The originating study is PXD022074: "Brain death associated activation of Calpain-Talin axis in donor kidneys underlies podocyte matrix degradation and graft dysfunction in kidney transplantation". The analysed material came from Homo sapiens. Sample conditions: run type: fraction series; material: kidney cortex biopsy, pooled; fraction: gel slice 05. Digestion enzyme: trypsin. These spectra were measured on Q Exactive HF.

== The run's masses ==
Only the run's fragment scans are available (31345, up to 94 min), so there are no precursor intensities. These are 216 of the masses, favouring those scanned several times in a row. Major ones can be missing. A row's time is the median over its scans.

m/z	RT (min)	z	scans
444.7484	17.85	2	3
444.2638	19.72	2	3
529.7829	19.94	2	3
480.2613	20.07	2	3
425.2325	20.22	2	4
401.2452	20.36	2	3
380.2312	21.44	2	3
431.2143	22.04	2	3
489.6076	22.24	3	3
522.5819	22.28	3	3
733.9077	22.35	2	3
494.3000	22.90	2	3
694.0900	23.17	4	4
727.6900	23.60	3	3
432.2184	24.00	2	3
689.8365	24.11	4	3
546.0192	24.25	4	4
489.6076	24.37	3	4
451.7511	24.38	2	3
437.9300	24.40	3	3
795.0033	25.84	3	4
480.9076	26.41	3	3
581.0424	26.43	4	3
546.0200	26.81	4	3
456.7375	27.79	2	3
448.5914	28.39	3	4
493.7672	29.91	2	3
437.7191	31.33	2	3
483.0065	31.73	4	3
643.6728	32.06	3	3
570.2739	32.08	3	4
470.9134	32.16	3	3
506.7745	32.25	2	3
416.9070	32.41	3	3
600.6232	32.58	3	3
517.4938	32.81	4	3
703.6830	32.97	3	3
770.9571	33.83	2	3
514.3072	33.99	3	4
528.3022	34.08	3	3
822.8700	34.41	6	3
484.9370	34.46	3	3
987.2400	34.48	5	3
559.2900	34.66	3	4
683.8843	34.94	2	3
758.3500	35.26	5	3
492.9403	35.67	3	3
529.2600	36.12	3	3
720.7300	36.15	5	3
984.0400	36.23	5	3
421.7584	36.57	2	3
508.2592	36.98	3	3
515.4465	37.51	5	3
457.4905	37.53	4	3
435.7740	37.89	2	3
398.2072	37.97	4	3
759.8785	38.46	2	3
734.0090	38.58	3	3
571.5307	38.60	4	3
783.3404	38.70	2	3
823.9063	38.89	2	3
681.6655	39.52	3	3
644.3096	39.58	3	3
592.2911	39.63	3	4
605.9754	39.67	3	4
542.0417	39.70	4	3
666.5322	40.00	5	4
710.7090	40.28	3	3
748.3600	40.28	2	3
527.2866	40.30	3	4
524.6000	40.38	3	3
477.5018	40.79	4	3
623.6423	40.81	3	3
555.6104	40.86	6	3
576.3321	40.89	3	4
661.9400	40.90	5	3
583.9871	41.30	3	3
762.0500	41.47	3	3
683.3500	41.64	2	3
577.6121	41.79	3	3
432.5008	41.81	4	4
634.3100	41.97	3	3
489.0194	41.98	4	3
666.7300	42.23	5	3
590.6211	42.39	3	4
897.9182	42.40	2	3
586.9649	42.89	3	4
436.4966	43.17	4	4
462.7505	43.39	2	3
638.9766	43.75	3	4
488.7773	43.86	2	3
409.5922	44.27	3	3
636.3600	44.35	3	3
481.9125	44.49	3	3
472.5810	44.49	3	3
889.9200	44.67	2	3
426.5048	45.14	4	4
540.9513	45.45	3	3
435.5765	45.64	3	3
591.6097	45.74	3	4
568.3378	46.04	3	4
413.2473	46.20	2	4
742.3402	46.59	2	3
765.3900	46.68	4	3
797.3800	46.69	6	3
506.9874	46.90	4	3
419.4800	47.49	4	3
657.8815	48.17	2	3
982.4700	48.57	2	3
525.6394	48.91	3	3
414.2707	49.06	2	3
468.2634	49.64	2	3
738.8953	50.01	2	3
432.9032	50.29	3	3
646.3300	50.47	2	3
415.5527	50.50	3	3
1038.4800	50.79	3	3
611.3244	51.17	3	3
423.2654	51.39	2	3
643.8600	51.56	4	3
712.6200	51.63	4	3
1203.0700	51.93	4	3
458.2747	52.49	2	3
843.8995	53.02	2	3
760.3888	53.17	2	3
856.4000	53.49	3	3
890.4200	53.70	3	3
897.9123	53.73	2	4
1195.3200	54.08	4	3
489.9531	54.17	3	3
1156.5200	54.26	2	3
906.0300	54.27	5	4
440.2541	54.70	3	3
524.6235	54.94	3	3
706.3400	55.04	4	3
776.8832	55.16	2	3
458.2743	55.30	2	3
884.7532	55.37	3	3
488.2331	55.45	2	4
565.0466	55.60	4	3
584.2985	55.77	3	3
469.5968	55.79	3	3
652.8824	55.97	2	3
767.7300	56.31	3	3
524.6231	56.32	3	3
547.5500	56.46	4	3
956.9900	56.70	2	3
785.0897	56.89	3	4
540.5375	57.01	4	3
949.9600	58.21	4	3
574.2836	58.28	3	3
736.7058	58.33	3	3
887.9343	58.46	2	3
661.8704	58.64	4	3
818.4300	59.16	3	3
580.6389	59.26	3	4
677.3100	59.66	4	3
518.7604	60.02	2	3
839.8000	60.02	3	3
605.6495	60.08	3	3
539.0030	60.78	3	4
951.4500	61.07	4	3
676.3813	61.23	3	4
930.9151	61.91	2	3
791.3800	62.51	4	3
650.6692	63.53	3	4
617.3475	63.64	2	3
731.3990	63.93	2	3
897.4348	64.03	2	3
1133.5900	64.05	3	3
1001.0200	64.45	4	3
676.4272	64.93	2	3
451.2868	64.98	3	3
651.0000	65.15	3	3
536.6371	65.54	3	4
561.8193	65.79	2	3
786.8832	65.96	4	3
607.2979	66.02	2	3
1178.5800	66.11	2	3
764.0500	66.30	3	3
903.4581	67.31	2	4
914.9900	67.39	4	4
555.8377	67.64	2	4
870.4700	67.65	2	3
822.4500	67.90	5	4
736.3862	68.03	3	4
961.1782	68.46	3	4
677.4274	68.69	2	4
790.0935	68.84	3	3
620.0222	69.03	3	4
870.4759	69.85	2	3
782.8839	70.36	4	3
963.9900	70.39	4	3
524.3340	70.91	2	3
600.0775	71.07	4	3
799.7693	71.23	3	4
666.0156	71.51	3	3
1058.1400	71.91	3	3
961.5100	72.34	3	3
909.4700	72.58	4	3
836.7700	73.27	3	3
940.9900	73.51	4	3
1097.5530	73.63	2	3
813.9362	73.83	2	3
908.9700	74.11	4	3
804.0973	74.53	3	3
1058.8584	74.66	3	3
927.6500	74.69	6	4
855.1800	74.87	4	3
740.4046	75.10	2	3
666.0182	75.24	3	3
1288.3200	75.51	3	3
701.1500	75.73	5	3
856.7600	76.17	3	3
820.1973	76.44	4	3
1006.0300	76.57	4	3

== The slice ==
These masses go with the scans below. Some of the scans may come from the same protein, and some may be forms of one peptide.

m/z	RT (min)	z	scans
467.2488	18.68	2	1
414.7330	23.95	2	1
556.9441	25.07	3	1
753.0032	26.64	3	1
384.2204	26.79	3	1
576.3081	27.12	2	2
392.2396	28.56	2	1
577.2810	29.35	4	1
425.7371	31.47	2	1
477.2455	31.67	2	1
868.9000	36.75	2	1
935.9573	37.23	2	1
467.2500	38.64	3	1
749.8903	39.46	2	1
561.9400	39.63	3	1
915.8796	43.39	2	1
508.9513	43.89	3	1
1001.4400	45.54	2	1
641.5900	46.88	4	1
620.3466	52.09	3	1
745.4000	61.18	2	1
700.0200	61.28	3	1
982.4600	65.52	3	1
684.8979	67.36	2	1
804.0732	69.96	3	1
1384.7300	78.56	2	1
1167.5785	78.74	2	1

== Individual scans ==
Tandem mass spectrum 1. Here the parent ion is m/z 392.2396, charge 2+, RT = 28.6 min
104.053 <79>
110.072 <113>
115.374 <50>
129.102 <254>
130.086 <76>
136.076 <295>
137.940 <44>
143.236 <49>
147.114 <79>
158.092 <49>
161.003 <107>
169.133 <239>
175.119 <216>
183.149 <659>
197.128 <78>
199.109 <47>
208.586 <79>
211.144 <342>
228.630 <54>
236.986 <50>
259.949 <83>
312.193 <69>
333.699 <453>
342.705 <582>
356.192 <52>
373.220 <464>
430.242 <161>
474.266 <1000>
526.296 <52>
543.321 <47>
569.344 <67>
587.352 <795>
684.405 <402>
Fragment assignments: y1 at 175.119, y3 at 373.220, y4 at 474.266, y5 at 587.352, y6 at 684.405, y6(2+) at 342.705, b2 at 197.128, y1-NH3 at 158.092, y3-NH3 at 356.192, y4-H2O(2+) at 228.630, y5-H2O at 569.344, y6-H2O(2+) at 333.699, a2 at 169.133, internal-PL-CO at 183.149, internal-TP at 199.109, internal-PL at 211.144, internal-PLT at 312.193
Candidates, best first:
- VPLTPTR [very high]
Source protein: Tensin-3 (TNS3, Q68CZ2)

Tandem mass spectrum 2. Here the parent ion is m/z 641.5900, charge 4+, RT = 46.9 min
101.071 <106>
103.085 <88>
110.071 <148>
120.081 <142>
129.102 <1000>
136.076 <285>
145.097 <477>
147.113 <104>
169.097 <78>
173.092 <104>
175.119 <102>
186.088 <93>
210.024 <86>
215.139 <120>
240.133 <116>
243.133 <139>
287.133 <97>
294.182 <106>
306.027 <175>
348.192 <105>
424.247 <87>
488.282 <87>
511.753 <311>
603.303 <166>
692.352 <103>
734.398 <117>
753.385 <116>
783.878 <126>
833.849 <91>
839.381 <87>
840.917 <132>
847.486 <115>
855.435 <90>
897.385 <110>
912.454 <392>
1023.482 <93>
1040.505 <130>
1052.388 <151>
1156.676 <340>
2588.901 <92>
Fragment assignments: y1 at 147.113, y6 at 734.398, y7 at 847.486, y7(2+) at 424.247, y10 at 1156.676, b2 at 173.092, b3 at 287.133, y1-H2O at 129.102, a2 at 145.097, imm(F) at 120.081
Candidates, best first:
- TANALNSTNFDEKPVIIASC[Carbamidomethyl]LRK with an M+1 precursor [moderate]
- TANALN[Deamidated]STNFDEKPVIIASC[Carbamidomethyl]LRK [very low]
- TANALNSTN[Deamidated]FDEKPVIIASC[Carbamidomethyl]LRK [very low]
Either deamidation, or the instrument picked a heavier isotope.
Source protein: ABC-type organic anion transporter ABCA8 (ABCA8, O94911)

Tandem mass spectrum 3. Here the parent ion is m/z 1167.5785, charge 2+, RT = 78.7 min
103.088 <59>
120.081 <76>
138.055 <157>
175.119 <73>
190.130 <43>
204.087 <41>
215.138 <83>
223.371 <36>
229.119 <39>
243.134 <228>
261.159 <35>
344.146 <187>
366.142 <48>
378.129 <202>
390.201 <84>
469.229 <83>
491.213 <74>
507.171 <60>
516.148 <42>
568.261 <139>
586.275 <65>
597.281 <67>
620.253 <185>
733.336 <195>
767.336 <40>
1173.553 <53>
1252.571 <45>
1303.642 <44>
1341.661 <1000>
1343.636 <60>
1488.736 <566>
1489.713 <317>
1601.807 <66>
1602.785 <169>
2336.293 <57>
Fragment assignments: y1 at 175.119, y3 at 469.229, y4 at 597.281, y9 at 1173.553, y11 at 1341.661, y12 at 1488.736, y13 at 1601.807, b2 at 243.134, b5 at 586.275, b6 at 733.336, b5-H2O at 568.261, a2 at 215.138, internal-ID at 229.119, internal-FI at 261.159, internal-IDD at 344.146, internal-DDF at 378.129, internal-IDDF at 491.213, imm(F) at 120.081
Candidates, best first:
- ELIDDFIFPASNVYLQYMR [very high]
Source protein: Ubiquitin carboxyl-terminal hydrolase 9X (USP9X, Q93008)

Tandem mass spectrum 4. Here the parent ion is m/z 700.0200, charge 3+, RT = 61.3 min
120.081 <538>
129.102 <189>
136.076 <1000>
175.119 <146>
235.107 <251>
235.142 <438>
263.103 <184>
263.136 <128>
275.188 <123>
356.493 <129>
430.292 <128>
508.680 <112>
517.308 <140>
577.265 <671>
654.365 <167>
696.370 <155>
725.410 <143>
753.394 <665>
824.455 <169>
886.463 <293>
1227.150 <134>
Fragment assignments: y1 at 175.119, y5 at 517.308, y6 at 654.365, y7 at 725.410, y14(2+) at 753.394, b2 at 263.136, y13-NH3(2+) at 696.370, a2 at 235.142, imm(Y) at 136.076
Candidates, best first:
- VYSQDPQDLDIVAHALTGR [high]
Source protein: Rho GTPase-activating protein 31 (ARHGAP31, Q2M1Z3)

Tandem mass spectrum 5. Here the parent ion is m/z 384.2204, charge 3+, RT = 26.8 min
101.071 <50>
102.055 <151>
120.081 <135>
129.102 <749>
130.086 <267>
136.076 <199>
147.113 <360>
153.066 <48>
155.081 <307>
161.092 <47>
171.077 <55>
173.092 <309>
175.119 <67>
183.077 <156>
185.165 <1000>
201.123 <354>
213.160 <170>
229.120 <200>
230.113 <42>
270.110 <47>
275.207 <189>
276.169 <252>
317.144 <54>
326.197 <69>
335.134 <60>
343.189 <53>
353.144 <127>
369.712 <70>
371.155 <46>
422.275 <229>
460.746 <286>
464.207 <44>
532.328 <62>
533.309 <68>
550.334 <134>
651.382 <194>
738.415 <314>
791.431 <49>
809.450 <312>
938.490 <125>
Fragment assignments: y1 at 147.113, y2 at 275.207, y3 at 422.275, y4 at 550.334, y5 at 651.382, y5(2+) at 326.197, y6 at 738.415, y6(2+) at 369.712, y7 at 809.450, y8 at 938.490, b2 at 213.160, y1-H2O at 129.102, y1-NH3 at 130.086, y4-H2O at 532.328, y4-NH3 at 533.309, y7-H2O at 791.431, y8-H2O(2+) at 460.746, a2 at 185.165, internal-VE-CO at 201.123, internal-VE at 229.120, internal-TQ at 230.113, internal-FK at 276.169, internal-STQ at 317.144, imm(Q) at 101.071, imm(E) at 102.055, imm(F) at 120.081
Candidates, best first:
- LVEASTQFKK [very high]
Source protein: Solute carrier family 12 member 1 (SLC12A1, Q13621)

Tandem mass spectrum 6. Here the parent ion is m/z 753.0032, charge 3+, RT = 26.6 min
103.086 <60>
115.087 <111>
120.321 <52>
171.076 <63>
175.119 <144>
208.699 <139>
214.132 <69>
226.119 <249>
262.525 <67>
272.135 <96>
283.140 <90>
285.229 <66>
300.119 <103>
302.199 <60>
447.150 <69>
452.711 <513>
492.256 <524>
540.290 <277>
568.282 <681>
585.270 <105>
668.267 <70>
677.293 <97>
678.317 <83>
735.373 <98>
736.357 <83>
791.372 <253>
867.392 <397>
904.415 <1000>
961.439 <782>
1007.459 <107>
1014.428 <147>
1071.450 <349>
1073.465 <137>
Fragment assignments: y1 at 175.119, y4 at 492.256, y6 at 678.317, y7 at 791.372, y8 at 904.415, y8(2+) at 452.711, y9 at 961.439, b2 at 214.132, b6 at 568.282, b9 at 867.392, b10 at 1014.428, b11 at 1071.450, b14(2+) at 677.293, y11-NH3(2+) at 585.270, b11-CH4SO at 1007.459, a6 at 540.290, internal-GP[Oxidation] at 171.076, internal-PQ at 226.119, internal-GPQ at 283.140, internal-P[Oxidation]GE at 300.119, internal-P[Oxidation]GEM[Oxidation] at 447.150
Candidates, best first:
- RGP[Oxidation]P[Oxidation]GAP[Oxidation]GEM[Oxidation]GPQGP[Oxidation]P[Oxidation]GEP[Oxidation]GFR [moderate]
Source protein: Collagen alpha-2(IV) chain (COL4A2, P08572), if the peptide is right

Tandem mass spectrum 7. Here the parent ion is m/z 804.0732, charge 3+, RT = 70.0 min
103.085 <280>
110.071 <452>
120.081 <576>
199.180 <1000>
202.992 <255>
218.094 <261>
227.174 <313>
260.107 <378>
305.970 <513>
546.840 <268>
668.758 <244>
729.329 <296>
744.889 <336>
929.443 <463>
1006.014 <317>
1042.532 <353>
Fragment assignments: y6 at 729.329, y8 at 929.443, y9 at 1042.532, b2 at 227.174, a2 at 199.180, internal-VC[Carbamidomethyl] at 260.107, imm(H) at 110.071, imm(F) at 120.081
Candidates, best first:
- LLTVC[Carbamidomethyl]SEALAYFITVNSESHR [low]
Source protein: Brefeldin A-inhibited guanine nucleotide-exchange protein 2 (ARFGEF2, Q9Y6D5), if the peptide is right

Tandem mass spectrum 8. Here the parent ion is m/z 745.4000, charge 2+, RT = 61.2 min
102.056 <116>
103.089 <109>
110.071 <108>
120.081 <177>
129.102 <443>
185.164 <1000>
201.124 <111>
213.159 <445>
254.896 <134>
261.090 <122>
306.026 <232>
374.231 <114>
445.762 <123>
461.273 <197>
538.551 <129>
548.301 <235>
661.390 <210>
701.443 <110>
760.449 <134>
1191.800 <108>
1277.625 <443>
Fragment assignments: y4 at 461.273, y5 at 548.301, y6 at 661.390, y7 at 760.449, y11 at 1277.625, b2 at 213.159, y1-H2O at 129.102, a2 at 185.164, internal-LS at 201.124, internal-EM at 261.090, imm(E) at 102.056
Candidates, best first:
- LVEMEQVLSSLNK [high]
Source protein: ABC-type organic anion transporter ABCA8 (ABCA8, O94911)

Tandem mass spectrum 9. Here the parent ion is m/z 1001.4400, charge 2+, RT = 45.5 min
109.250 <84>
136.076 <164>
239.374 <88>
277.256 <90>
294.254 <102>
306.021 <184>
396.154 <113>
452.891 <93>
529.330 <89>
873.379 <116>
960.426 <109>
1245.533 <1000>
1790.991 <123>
Fragment assignments: y7 at 873.379, y8 at 960.426, y11 at 1245.533, b3-H2O at 396.154, imm(Y) at 136.076
Candidates, best first:
- YSYLTEPGMSPQSPC[Carbamidomethyl]ER [low]
Source protein: Isoform 2 of Ankyrin-3 (ANK3, Q12955-4) (or a close relative), if the peptide is right

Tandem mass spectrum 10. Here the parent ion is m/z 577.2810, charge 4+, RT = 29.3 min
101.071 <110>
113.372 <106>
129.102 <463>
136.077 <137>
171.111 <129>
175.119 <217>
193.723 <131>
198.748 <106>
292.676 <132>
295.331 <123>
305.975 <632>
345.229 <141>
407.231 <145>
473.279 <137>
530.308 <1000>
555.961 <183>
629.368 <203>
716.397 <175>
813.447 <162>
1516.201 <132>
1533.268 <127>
Fragment assignments: y1 at 175.119, y3 at 345.229, y4 at 473.279, y5 at 530.308, y6 at 629.368, y7 at 716.397, y8 at 813.447, y8(2+) at 407.231, b2 at 171.111, imm(Q) at 101.071
Candidates, best first:
- IGNTEDGAPHKEDEPSVGQVAR [high]
Source protein: (E3-independent) E2 ubiquitin-conjugating enzyme (UBE2O, Q9C0C9)

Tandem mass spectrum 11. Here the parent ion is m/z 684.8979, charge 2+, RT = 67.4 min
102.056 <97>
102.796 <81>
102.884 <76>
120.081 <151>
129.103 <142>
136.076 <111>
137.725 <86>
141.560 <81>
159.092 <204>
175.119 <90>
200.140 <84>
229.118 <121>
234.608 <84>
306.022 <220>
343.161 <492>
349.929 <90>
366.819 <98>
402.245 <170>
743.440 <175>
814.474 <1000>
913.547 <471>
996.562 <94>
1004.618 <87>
Fragment assignments: y1 at 175.119, y3 at 402.245, y6 at 743.440, y7 at 814.474, y8 at 913.547, b2 at 229.118, b3 at 343.161
Candidates, best first:
- LDNLVAILDINR [very high]
Source protein: Transketolase (TKT, P29401)

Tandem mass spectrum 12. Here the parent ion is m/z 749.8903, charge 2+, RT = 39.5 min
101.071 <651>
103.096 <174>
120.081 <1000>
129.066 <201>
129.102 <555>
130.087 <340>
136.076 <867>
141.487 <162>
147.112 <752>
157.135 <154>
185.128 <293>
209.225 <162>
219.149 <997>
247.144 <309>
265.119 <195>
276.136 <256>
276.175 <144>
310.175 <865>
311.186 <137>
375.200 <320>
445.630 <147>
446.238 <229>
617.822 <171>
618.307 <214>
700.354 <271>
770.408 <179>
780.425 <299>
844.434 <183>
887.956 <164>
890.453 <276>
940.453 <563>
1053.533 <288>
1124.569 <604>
Fragment assignments: y1 at 147.112, y2 at 310.175, y6 at 780.425, y7 at 940.453, y8 at 1053.533, y9 at 1124.569, y11(2+) at 700.354, b2 at 247.144, b3 at 375.200, b4 at 446.238, y1-H2O at 129.102, y1-NH3 at 130.087, y10-H2O(2+) at 617.822, y10-NH3(2+) at 618.307, a2 at 219.149, internal-AL-CO at 157.135, internal-AL at 185.128, internal-FQ at 276.136, imm(Q) at 101.071, imm(F) at 120.081, imm(Y) at 136.076
Candidates, best first:
- VFQALC[Carbamidomethyl]KDNIYK [very high]
Source protein: Solute carrier family 12 member 1 (SLC12A1, Q13621)

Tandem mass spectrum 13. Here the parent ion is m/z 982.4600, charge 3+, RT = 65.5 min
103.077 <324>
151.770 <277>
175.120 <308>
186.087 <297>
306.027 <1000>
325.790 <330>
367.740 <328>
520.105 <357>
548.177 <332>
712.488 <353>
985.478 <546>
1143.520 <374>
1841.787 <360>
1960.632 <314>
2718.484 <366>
Fragment assignments: y1 at 175.120, y16 at 1841.787, y17(2+) at 985.478, y20(2+) at 1143.520, b3 at 186.087
Candidates, best first:
- AGGMKDVQTSKAAEHDLEVASEEEQER with an M+1 precursor [low]
- TGWFPADC[Carbamidomethyl]VEEVQMRQHDTRPETR [very low]
The fragments do not clearly separate these candidates.
Source protein: Ankyrin repeat domain-containing protein 26 (ANKRD26, Q9UPS8), if the peptide is right

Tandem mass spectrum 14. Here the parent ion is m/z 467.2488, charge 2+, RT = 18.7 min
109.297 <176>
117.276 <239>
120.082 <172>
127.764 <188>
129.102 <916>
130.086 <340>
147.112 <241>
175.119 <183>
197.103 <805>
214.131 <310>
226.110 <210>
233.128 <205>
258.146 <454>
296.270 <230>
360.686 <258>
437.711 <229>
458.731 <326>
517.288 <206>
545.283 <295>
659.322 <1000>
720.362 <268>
Fragment assignments: y1 at 147.112, y6 at 720.362, y6(2+) at 360.686, b2 at 214.131, b5 at 545.283, b6 at 659.322, y1-H2O at 129.102, y1-NH3 at 130.086, y2-NH3 at 258.146, b2-NH3 at 197.103, a5 at 517.288, parent-NH3(2+) at 458.731
Candidates, best first:
- GRPYANQK [high]
Source protein: Brefeldin A-inhibited guanine nucleotide-exchange protein 2 (ARFGEF2, Q9Y6D5)

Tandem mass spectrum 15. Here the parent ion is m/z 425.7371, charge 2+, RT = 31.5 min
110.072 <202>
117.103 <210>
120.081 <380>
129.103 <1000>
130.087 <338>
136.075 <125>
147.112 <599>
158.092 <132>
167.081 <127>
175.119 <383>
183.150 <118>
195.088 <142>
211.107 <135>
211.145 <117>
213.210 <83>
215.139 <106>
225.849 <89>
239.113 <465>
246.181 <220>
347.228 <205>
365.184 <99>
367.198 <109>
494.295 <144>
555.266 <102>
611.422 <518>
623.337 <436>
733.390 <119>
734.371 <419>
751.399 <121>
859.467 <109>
Fragment assignments: y1 at 147.112, y2 at 246.181, y3 at 347.228, y4 at 494.295, y5 at 623.337, y6 at 751.399, y1-H2O at 129.103, y1-NH3 at 130.087, y6-H2O at 733.390, y6-NH3 at 734.371, y6-H2O(2+) at 367.198, b2-NH3 at 211.107, imm(F) at 120.081
Candidates, best first:
- VQEFTVK [very high]
Source protein: Isoform 2 of Ankyrin-3 (ANK3, Q12955-4)

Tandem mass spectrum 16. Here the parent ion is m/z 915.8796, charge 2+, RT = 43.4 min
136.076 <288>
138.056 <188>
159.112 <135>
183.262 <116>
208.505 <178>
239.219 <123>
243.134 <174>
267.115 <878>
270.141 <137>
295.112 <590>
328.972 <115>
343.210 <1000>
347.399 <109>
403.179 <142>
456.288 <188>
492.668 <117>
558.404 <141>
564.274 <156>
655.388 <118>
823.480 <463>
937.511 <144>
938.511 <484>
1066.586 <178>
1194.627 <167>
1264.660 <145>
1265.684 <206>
Fragment assignments: y5 at 564.274, b2 at 295.112, a2 at 267.115, imm(Y) at 136.076
Candidates, best first:
- MYIEEQDDQDGSSWK [low]
Source protein: Remodeling and spacing factor 1 (RSF1, Q96T23), if the peptide is right

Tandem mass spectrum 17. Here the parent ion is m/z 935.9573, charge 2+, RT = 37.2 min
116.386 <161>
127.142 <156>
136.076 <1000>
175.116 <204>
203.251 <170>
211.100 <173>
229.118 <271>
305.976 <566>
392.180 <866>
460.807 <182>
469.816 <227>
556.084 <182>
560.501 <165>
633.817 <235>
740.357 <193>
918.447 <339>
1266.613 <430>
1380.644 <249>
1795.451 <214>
Fragment assignments: y1 at 175.116, y8 at 918.447, y11 at 1266.613, y11(2+) at 633.817, y12 at 1380.644, y13(2+) at 740.357, b2 at 229.118, b3 at 392.180, imm(Y) at 136.076
Candidates, best first:
- DLYVNPNHQTSLGQER [high]
Source protein: Brefeldin A-inhibited guanine nucleotide-exchange protein 2 (ARFGEF2, Q9Y6D5)

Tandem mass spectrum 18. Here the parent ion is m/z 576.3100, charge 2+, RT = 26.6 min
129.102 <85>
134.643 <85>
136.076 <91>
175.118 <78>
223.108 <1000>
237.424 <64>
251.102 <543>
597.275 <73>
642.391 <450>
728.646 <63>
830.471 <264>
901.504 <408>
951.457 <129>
Fragment assignments: y5 at 642.391, y7 at 830.471, y8 at 901.504, b2 at 251.102, y1-H2O at 129.102, a2 at 223.108, imm(Y) at 136.076
Candidates, best first:
- SYASTPELRK [high]
Source protein: Dedicator of cytokinesis protein 9 (DOCK9, Q9BZ29) (or a close relative)

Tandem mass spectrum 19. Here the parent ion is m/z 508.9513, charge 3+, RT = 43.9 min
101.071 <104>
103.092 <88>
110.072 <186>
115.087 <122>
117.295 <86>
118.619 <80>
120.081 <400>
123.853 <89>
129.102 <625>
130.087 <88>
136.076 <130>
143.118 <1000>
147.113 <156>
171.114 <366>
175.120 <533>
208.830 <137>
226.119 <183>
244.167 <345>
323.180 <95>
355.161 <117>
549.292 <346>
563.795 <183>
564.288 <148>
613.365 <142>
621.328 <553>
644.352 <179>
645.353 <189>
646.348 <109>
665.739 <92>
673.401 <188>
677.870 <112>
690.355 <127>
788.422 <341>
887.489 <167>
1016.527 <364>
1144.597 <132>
Fragment assignments: y1 at 175.120, y5 at 673.401, y6 at 788.422, y7 at 887.489, y8 at 1016.527, y9 at 1144.597, y10(2+) at 621.328, y11(2+) at 677.870, b2 at 171.114, y9-H2O(2+) at 563.795, y9-NH3(2+) at 564.288, a2 at 143.118, internal-PQ at 226.119, internal-PQE at 355.161, imm(Q) at 101.071
Candidates, best first:
- GILPQEVDKEIQR [very high]
Source protein: ABC-type organic anion transporter ABCA8 (ABCA8, O94911)

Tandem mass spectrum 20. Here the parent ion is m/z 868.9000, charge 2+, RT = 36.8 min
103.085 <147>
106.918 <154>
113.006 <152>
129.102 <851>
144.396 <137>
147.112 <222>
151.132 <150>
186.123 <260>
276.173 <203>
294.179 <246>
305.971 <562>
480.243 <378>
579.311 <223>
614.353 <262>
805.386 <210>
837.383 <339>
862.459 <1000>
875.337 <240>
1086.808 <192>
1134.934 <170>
Fragment assignments: y1 at 147.112, y2 at 294.179, y4 at 480.243, y5 at 579.311, y8 at 862.459, b2 at 186.123, b8 at 875.337, y1-H2O at 129.102
Candidates, best first:
- GKSDENEDPSVVGEFK [high]
Source protein: Myoferlin (MYOF, Q9NZM1)

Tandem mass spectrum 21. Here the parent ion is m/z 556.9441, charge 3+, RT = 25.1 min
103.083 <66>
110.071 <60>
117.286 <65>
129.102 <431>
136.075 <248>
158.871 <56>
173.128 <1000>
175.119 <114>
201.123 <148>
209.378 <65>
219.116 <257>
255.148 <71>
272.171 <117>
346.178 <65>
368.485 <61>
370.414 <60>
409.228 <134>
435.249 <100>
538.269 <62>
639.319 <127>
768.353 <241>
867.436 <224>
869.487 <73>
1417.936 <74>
Fragment assignments: y1 at 175.119, y2 at 272.171, y3 at 409.228, y4 at 538.269, y5 at 639.319, b2 at 201.123, y2-NH3 at 255.148, a2 at 173.128, imm(H) at 110.071
Candidates, best first:
- SLEEKNESLTEHPR [high]
Source protein: Protein SCAF11 (SCAF11, Q99590)

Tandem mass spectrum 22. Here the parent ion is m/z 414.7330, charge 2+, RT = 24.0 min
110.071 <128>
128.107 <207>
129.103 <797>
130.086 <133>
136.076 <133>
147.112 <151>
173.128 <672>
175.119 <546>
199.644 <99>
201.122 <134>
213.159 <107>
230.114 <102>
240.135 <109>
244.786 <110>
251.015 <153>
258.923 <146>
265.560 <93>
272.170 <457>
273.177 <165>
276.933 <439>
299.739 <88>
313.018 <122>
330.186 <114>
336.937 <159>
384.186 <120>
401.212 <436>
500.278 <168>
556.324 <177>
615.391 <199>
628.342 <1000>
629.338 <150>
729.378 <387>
Fragment assignments: y1 at 175.119, y3 at 401.212, y4 at 500.278, y6 at 628.342, y7 at 729.378, b2 at 201.122, y3-NH3 at 384.186, b3-H2O at 240.135, a2 at 173.128, internal-TGA at 230.114
Candidates, best first:
- VTGAVPER [very high]
Source protein: Kinesin-like protein KIF13A (KIF13A, Q9H1H9)

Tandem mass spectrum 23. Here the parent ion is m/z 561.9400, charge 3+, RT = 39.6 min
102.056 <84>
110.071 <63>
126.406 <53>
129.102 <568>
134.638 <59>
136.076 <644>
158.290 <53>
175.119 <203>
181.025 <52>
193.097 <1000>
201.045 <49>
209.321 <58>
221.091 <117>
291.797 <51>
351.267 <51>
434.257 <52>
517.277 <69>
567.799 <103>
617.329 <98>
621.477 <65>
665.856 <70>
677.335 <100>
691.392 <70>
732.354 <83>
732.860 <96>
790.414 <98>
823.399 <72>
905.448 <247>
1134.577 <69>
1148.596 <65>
Fragment assignments: y3 at 434.257, y5 at 677.335, y6 at 790.414, y7 at 905.448, y8(2+) at 517.277, y9 at 1134.577, y9(2+) at 567.799, y10(2+) at 617.329, y12(2+) at 732.354, b2 at 221.091, y1-H2O at 129.102, a2 at 193.097, imm(E) at 102.056, imm(Y) at 136.076, y12(2+) iso1 at 732.860
Candidates, best first:
- GYDDVTKDINEMRK [very high]
Source protein: Solute carrier family 2, facilitated glucose transporter member 2 (SLC2A2, P11168)

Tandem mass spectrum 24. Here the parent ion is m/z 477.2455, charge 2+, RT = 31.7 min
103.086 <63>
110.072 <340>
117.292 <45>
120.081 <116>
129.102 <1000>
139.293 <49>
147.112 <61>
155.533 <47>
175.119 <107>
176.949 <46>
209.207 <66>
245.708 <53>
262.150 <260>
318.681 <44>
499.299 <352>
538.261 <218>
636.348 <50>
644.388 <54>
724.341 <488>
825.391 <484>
Fragment assignments: y1 at 175.119, y2 at 262.150, y4 at 538.261, y5 at 724.341, y6 at 825.391, imm(F) at 120.081
Candidates, best first:
- KTWFESR [very high]
Source protein: Macrophage mannose receptor 1 (MRC1, P22897)

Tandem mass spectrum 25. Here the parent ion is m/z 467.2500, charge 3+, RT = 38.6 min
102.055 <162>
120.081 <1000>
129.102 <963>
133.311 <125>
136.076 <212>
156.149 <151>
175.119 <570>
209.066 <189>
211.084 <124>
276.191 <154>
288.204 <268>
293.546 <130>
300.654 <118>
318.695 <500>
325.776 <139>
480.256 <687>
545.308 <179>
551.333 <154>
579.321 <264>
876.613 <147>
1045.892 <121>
Fragment assignments: y1 at 175.119, y2 at 288.204, y4 at 545.308, b4 at 480.256, b5 at 579.321, a5 at 551.333, imm(E) at 102.055, imm(F) at 120.081
Candidates, best first:
- RPPEVFEQEIR [high]
Source protein: (E3-independent) E2 ubiquitin-conjugating enzyme (UBE2O, Q9C0C9)

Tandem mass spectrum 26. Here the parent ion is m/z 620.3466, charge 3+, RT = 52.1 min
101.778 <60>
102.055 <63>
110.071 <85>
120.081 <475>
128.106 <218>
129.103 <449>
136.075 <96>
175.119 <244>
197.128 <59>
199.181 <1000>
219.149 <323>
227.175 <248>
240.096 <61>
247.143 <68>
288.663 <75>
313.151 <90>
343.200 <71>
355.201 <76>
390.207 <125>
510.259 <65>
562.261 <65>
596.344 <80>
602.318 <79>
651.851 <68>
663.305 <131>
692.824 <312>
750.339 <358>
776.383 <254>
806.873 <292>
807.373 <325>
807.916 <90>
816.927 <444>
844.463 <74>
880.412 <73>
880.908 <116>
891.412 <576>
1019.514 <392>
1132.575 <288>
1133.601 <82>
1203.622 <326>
Fragment assignments: y1 at 175.119, y3 at 390.207, y5 at 562.261, y6 at 663.305, y7 at 776.383, y8 at 891.412, y9 at 1019.514, y9(2+) at 510.259, y10 at 1132.575, y11 at 1203.622, y11(2+) at 602.318, y12(2+) at 651.851, y16(2+) at 816.927, b2 at 227.175, y16-H2O(2+) at 807.916, a2 at 199.181
Candidates, best first:
- LIGTATVALKDLTGDQSR [very high]
Source protein: Myoferlin (MYOF, Q9NZM1)

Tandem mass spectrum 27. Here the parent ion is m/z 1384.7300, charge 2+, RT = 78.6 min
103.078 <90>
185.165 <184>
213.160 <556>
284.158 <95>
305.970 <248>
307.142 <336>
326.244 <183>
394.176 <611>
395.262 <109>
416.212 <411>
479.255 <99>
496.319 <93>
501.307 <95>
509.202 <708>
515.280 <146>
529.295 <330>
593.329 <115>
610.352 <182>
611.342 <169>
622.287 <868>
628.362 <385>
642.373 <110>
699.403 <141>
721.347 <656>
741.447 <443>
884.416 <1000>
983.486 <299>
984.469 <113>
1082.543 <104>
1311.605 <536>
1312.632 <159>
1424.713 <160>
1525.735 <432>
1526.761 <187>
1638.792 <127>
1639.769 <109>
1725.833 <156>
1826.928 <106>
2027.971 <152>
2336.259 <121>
Fragment assignments: no ion series assigned
Candidates, best first: no peptide assigned

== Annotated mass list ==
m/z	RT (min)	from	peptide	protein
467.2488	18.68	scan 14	GRPYANQK	ARFGEF2
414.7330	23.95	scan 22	VTGAVPER	KIF13A
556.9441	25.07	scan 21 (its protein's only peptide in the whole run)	SLEEKNESLTEHPR	SCAF11 (rests on one peptide)
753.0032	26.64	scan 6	RGP[Oxidation]P[Oxidation]GAP[Oxidation]GEM[Oxidation]GPQGP[Oxidation]P[Oxidation]GEP[Oxidation]GFR (uncertain)	COL4A2, if the peptide is right
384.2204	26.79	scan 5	LVEASTQFKK	SLC12A1
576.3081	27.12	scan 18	SYASTPELRK	DOCK9 (or a close relative)
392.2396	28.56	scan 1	VPLTPTR	TNS3
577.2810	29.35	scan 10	IGNTEDGAPHKEDEPSVGQVAR	UBE2O
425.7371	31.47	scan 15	VQEFTVK	ANK3
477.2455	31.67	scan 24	KTWFESR	MRC1
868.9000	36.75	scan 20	GKSDENEDPSVVGEFK	MYOF
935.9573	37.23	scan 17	DLYVNPNHQTSLGQER	ARFGEF2
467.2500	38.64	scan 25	RPPEVFEQEIR	UBE2O
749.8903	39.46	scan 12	VFQALC[Carbamidomethyl]KDNIYK	SLC12A1
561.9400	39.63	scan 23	GYDDVTKDINEMRK	SLC2A2
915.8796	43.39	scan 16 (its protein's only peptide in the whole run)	MYIEEQDDQDGSSWK (uncertain)	RSF1, if the peptide is right (rests on one peptide)
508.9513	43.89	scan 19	GILPQEVDKEIQR	ABCA8
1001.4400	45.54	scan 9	YSYLTEPGMSPQSPC[Carbamidomethyl]ER (uncertain)	ANK3 (or a close relative), if the peptide is right
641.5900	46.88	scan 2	TANALNSTNFDEKPVIIASC[Carbamidomethyl]LRK with an M+1 precursor (uncertain)	ABCA8
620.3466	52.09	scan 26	LIGTATVALKDLTGDQSR	MYOF
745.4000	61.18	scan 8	LVEMEQVLSSLNK	ABCA8
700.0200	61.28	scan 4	VYSQDPQDLDIVAHALTGR	ARHGAP31
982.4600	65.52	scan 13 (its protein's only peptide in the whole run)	AGGMKDVQTSKAAEHDLEVASEEEQER with an M+1 precursor (uncertain)	ANKRD26, if the peptide is right (rests on one peptide)
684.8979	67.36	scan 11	LDNLVAILDINR	TKT
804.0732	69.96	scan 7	LLTVC[Carbamidomethyl]SEALAYFITVNSESHR (uncertain)	ARFGEF2, if the peptide is right
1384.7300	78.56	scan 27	unassigned	-
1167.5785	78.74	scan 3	ELIDDFIFPASNVYLQYMR	USP9X

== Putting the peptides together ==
- Scans 2, 8 and 19: 3 peptides of ABC-type organic anion transporter ABCA8 (ABCA8, O94911). These scans cover residues 587-599, 818-830 and 1265-1287 of its 1621 residues.
- Scans 5 and 12: 2 peptides of Solute carrier family 12 member 1 (SLC12A1, Q13621). These scans cover residues 518-529 and 895-904 of its 1099 residues.
- Scans 10 and 25: 2 peptides of (E3-independent) E2 ubiquitin-conjugating enzyme (UBE2O, Q9C0C9). These scans cover residues 662-683 and 1118-1128 of its 1292 residues.
- Scans 14 and 17: 2 peptides of Brefeldin A-inhibited guanine nucleotide-exchange protein 2 (ARFGEF2, Q9Y6D5). These scans cover residues 580-595 and 1537-1544 of its 1785 residues. Scan 7 may belong here too.
- Scans 20 and 26: 2 peptides of Myoferlin (MYOF, Q9NZM1). These scans cover residues 80-97 and 1506-1521 of its 2061 residues.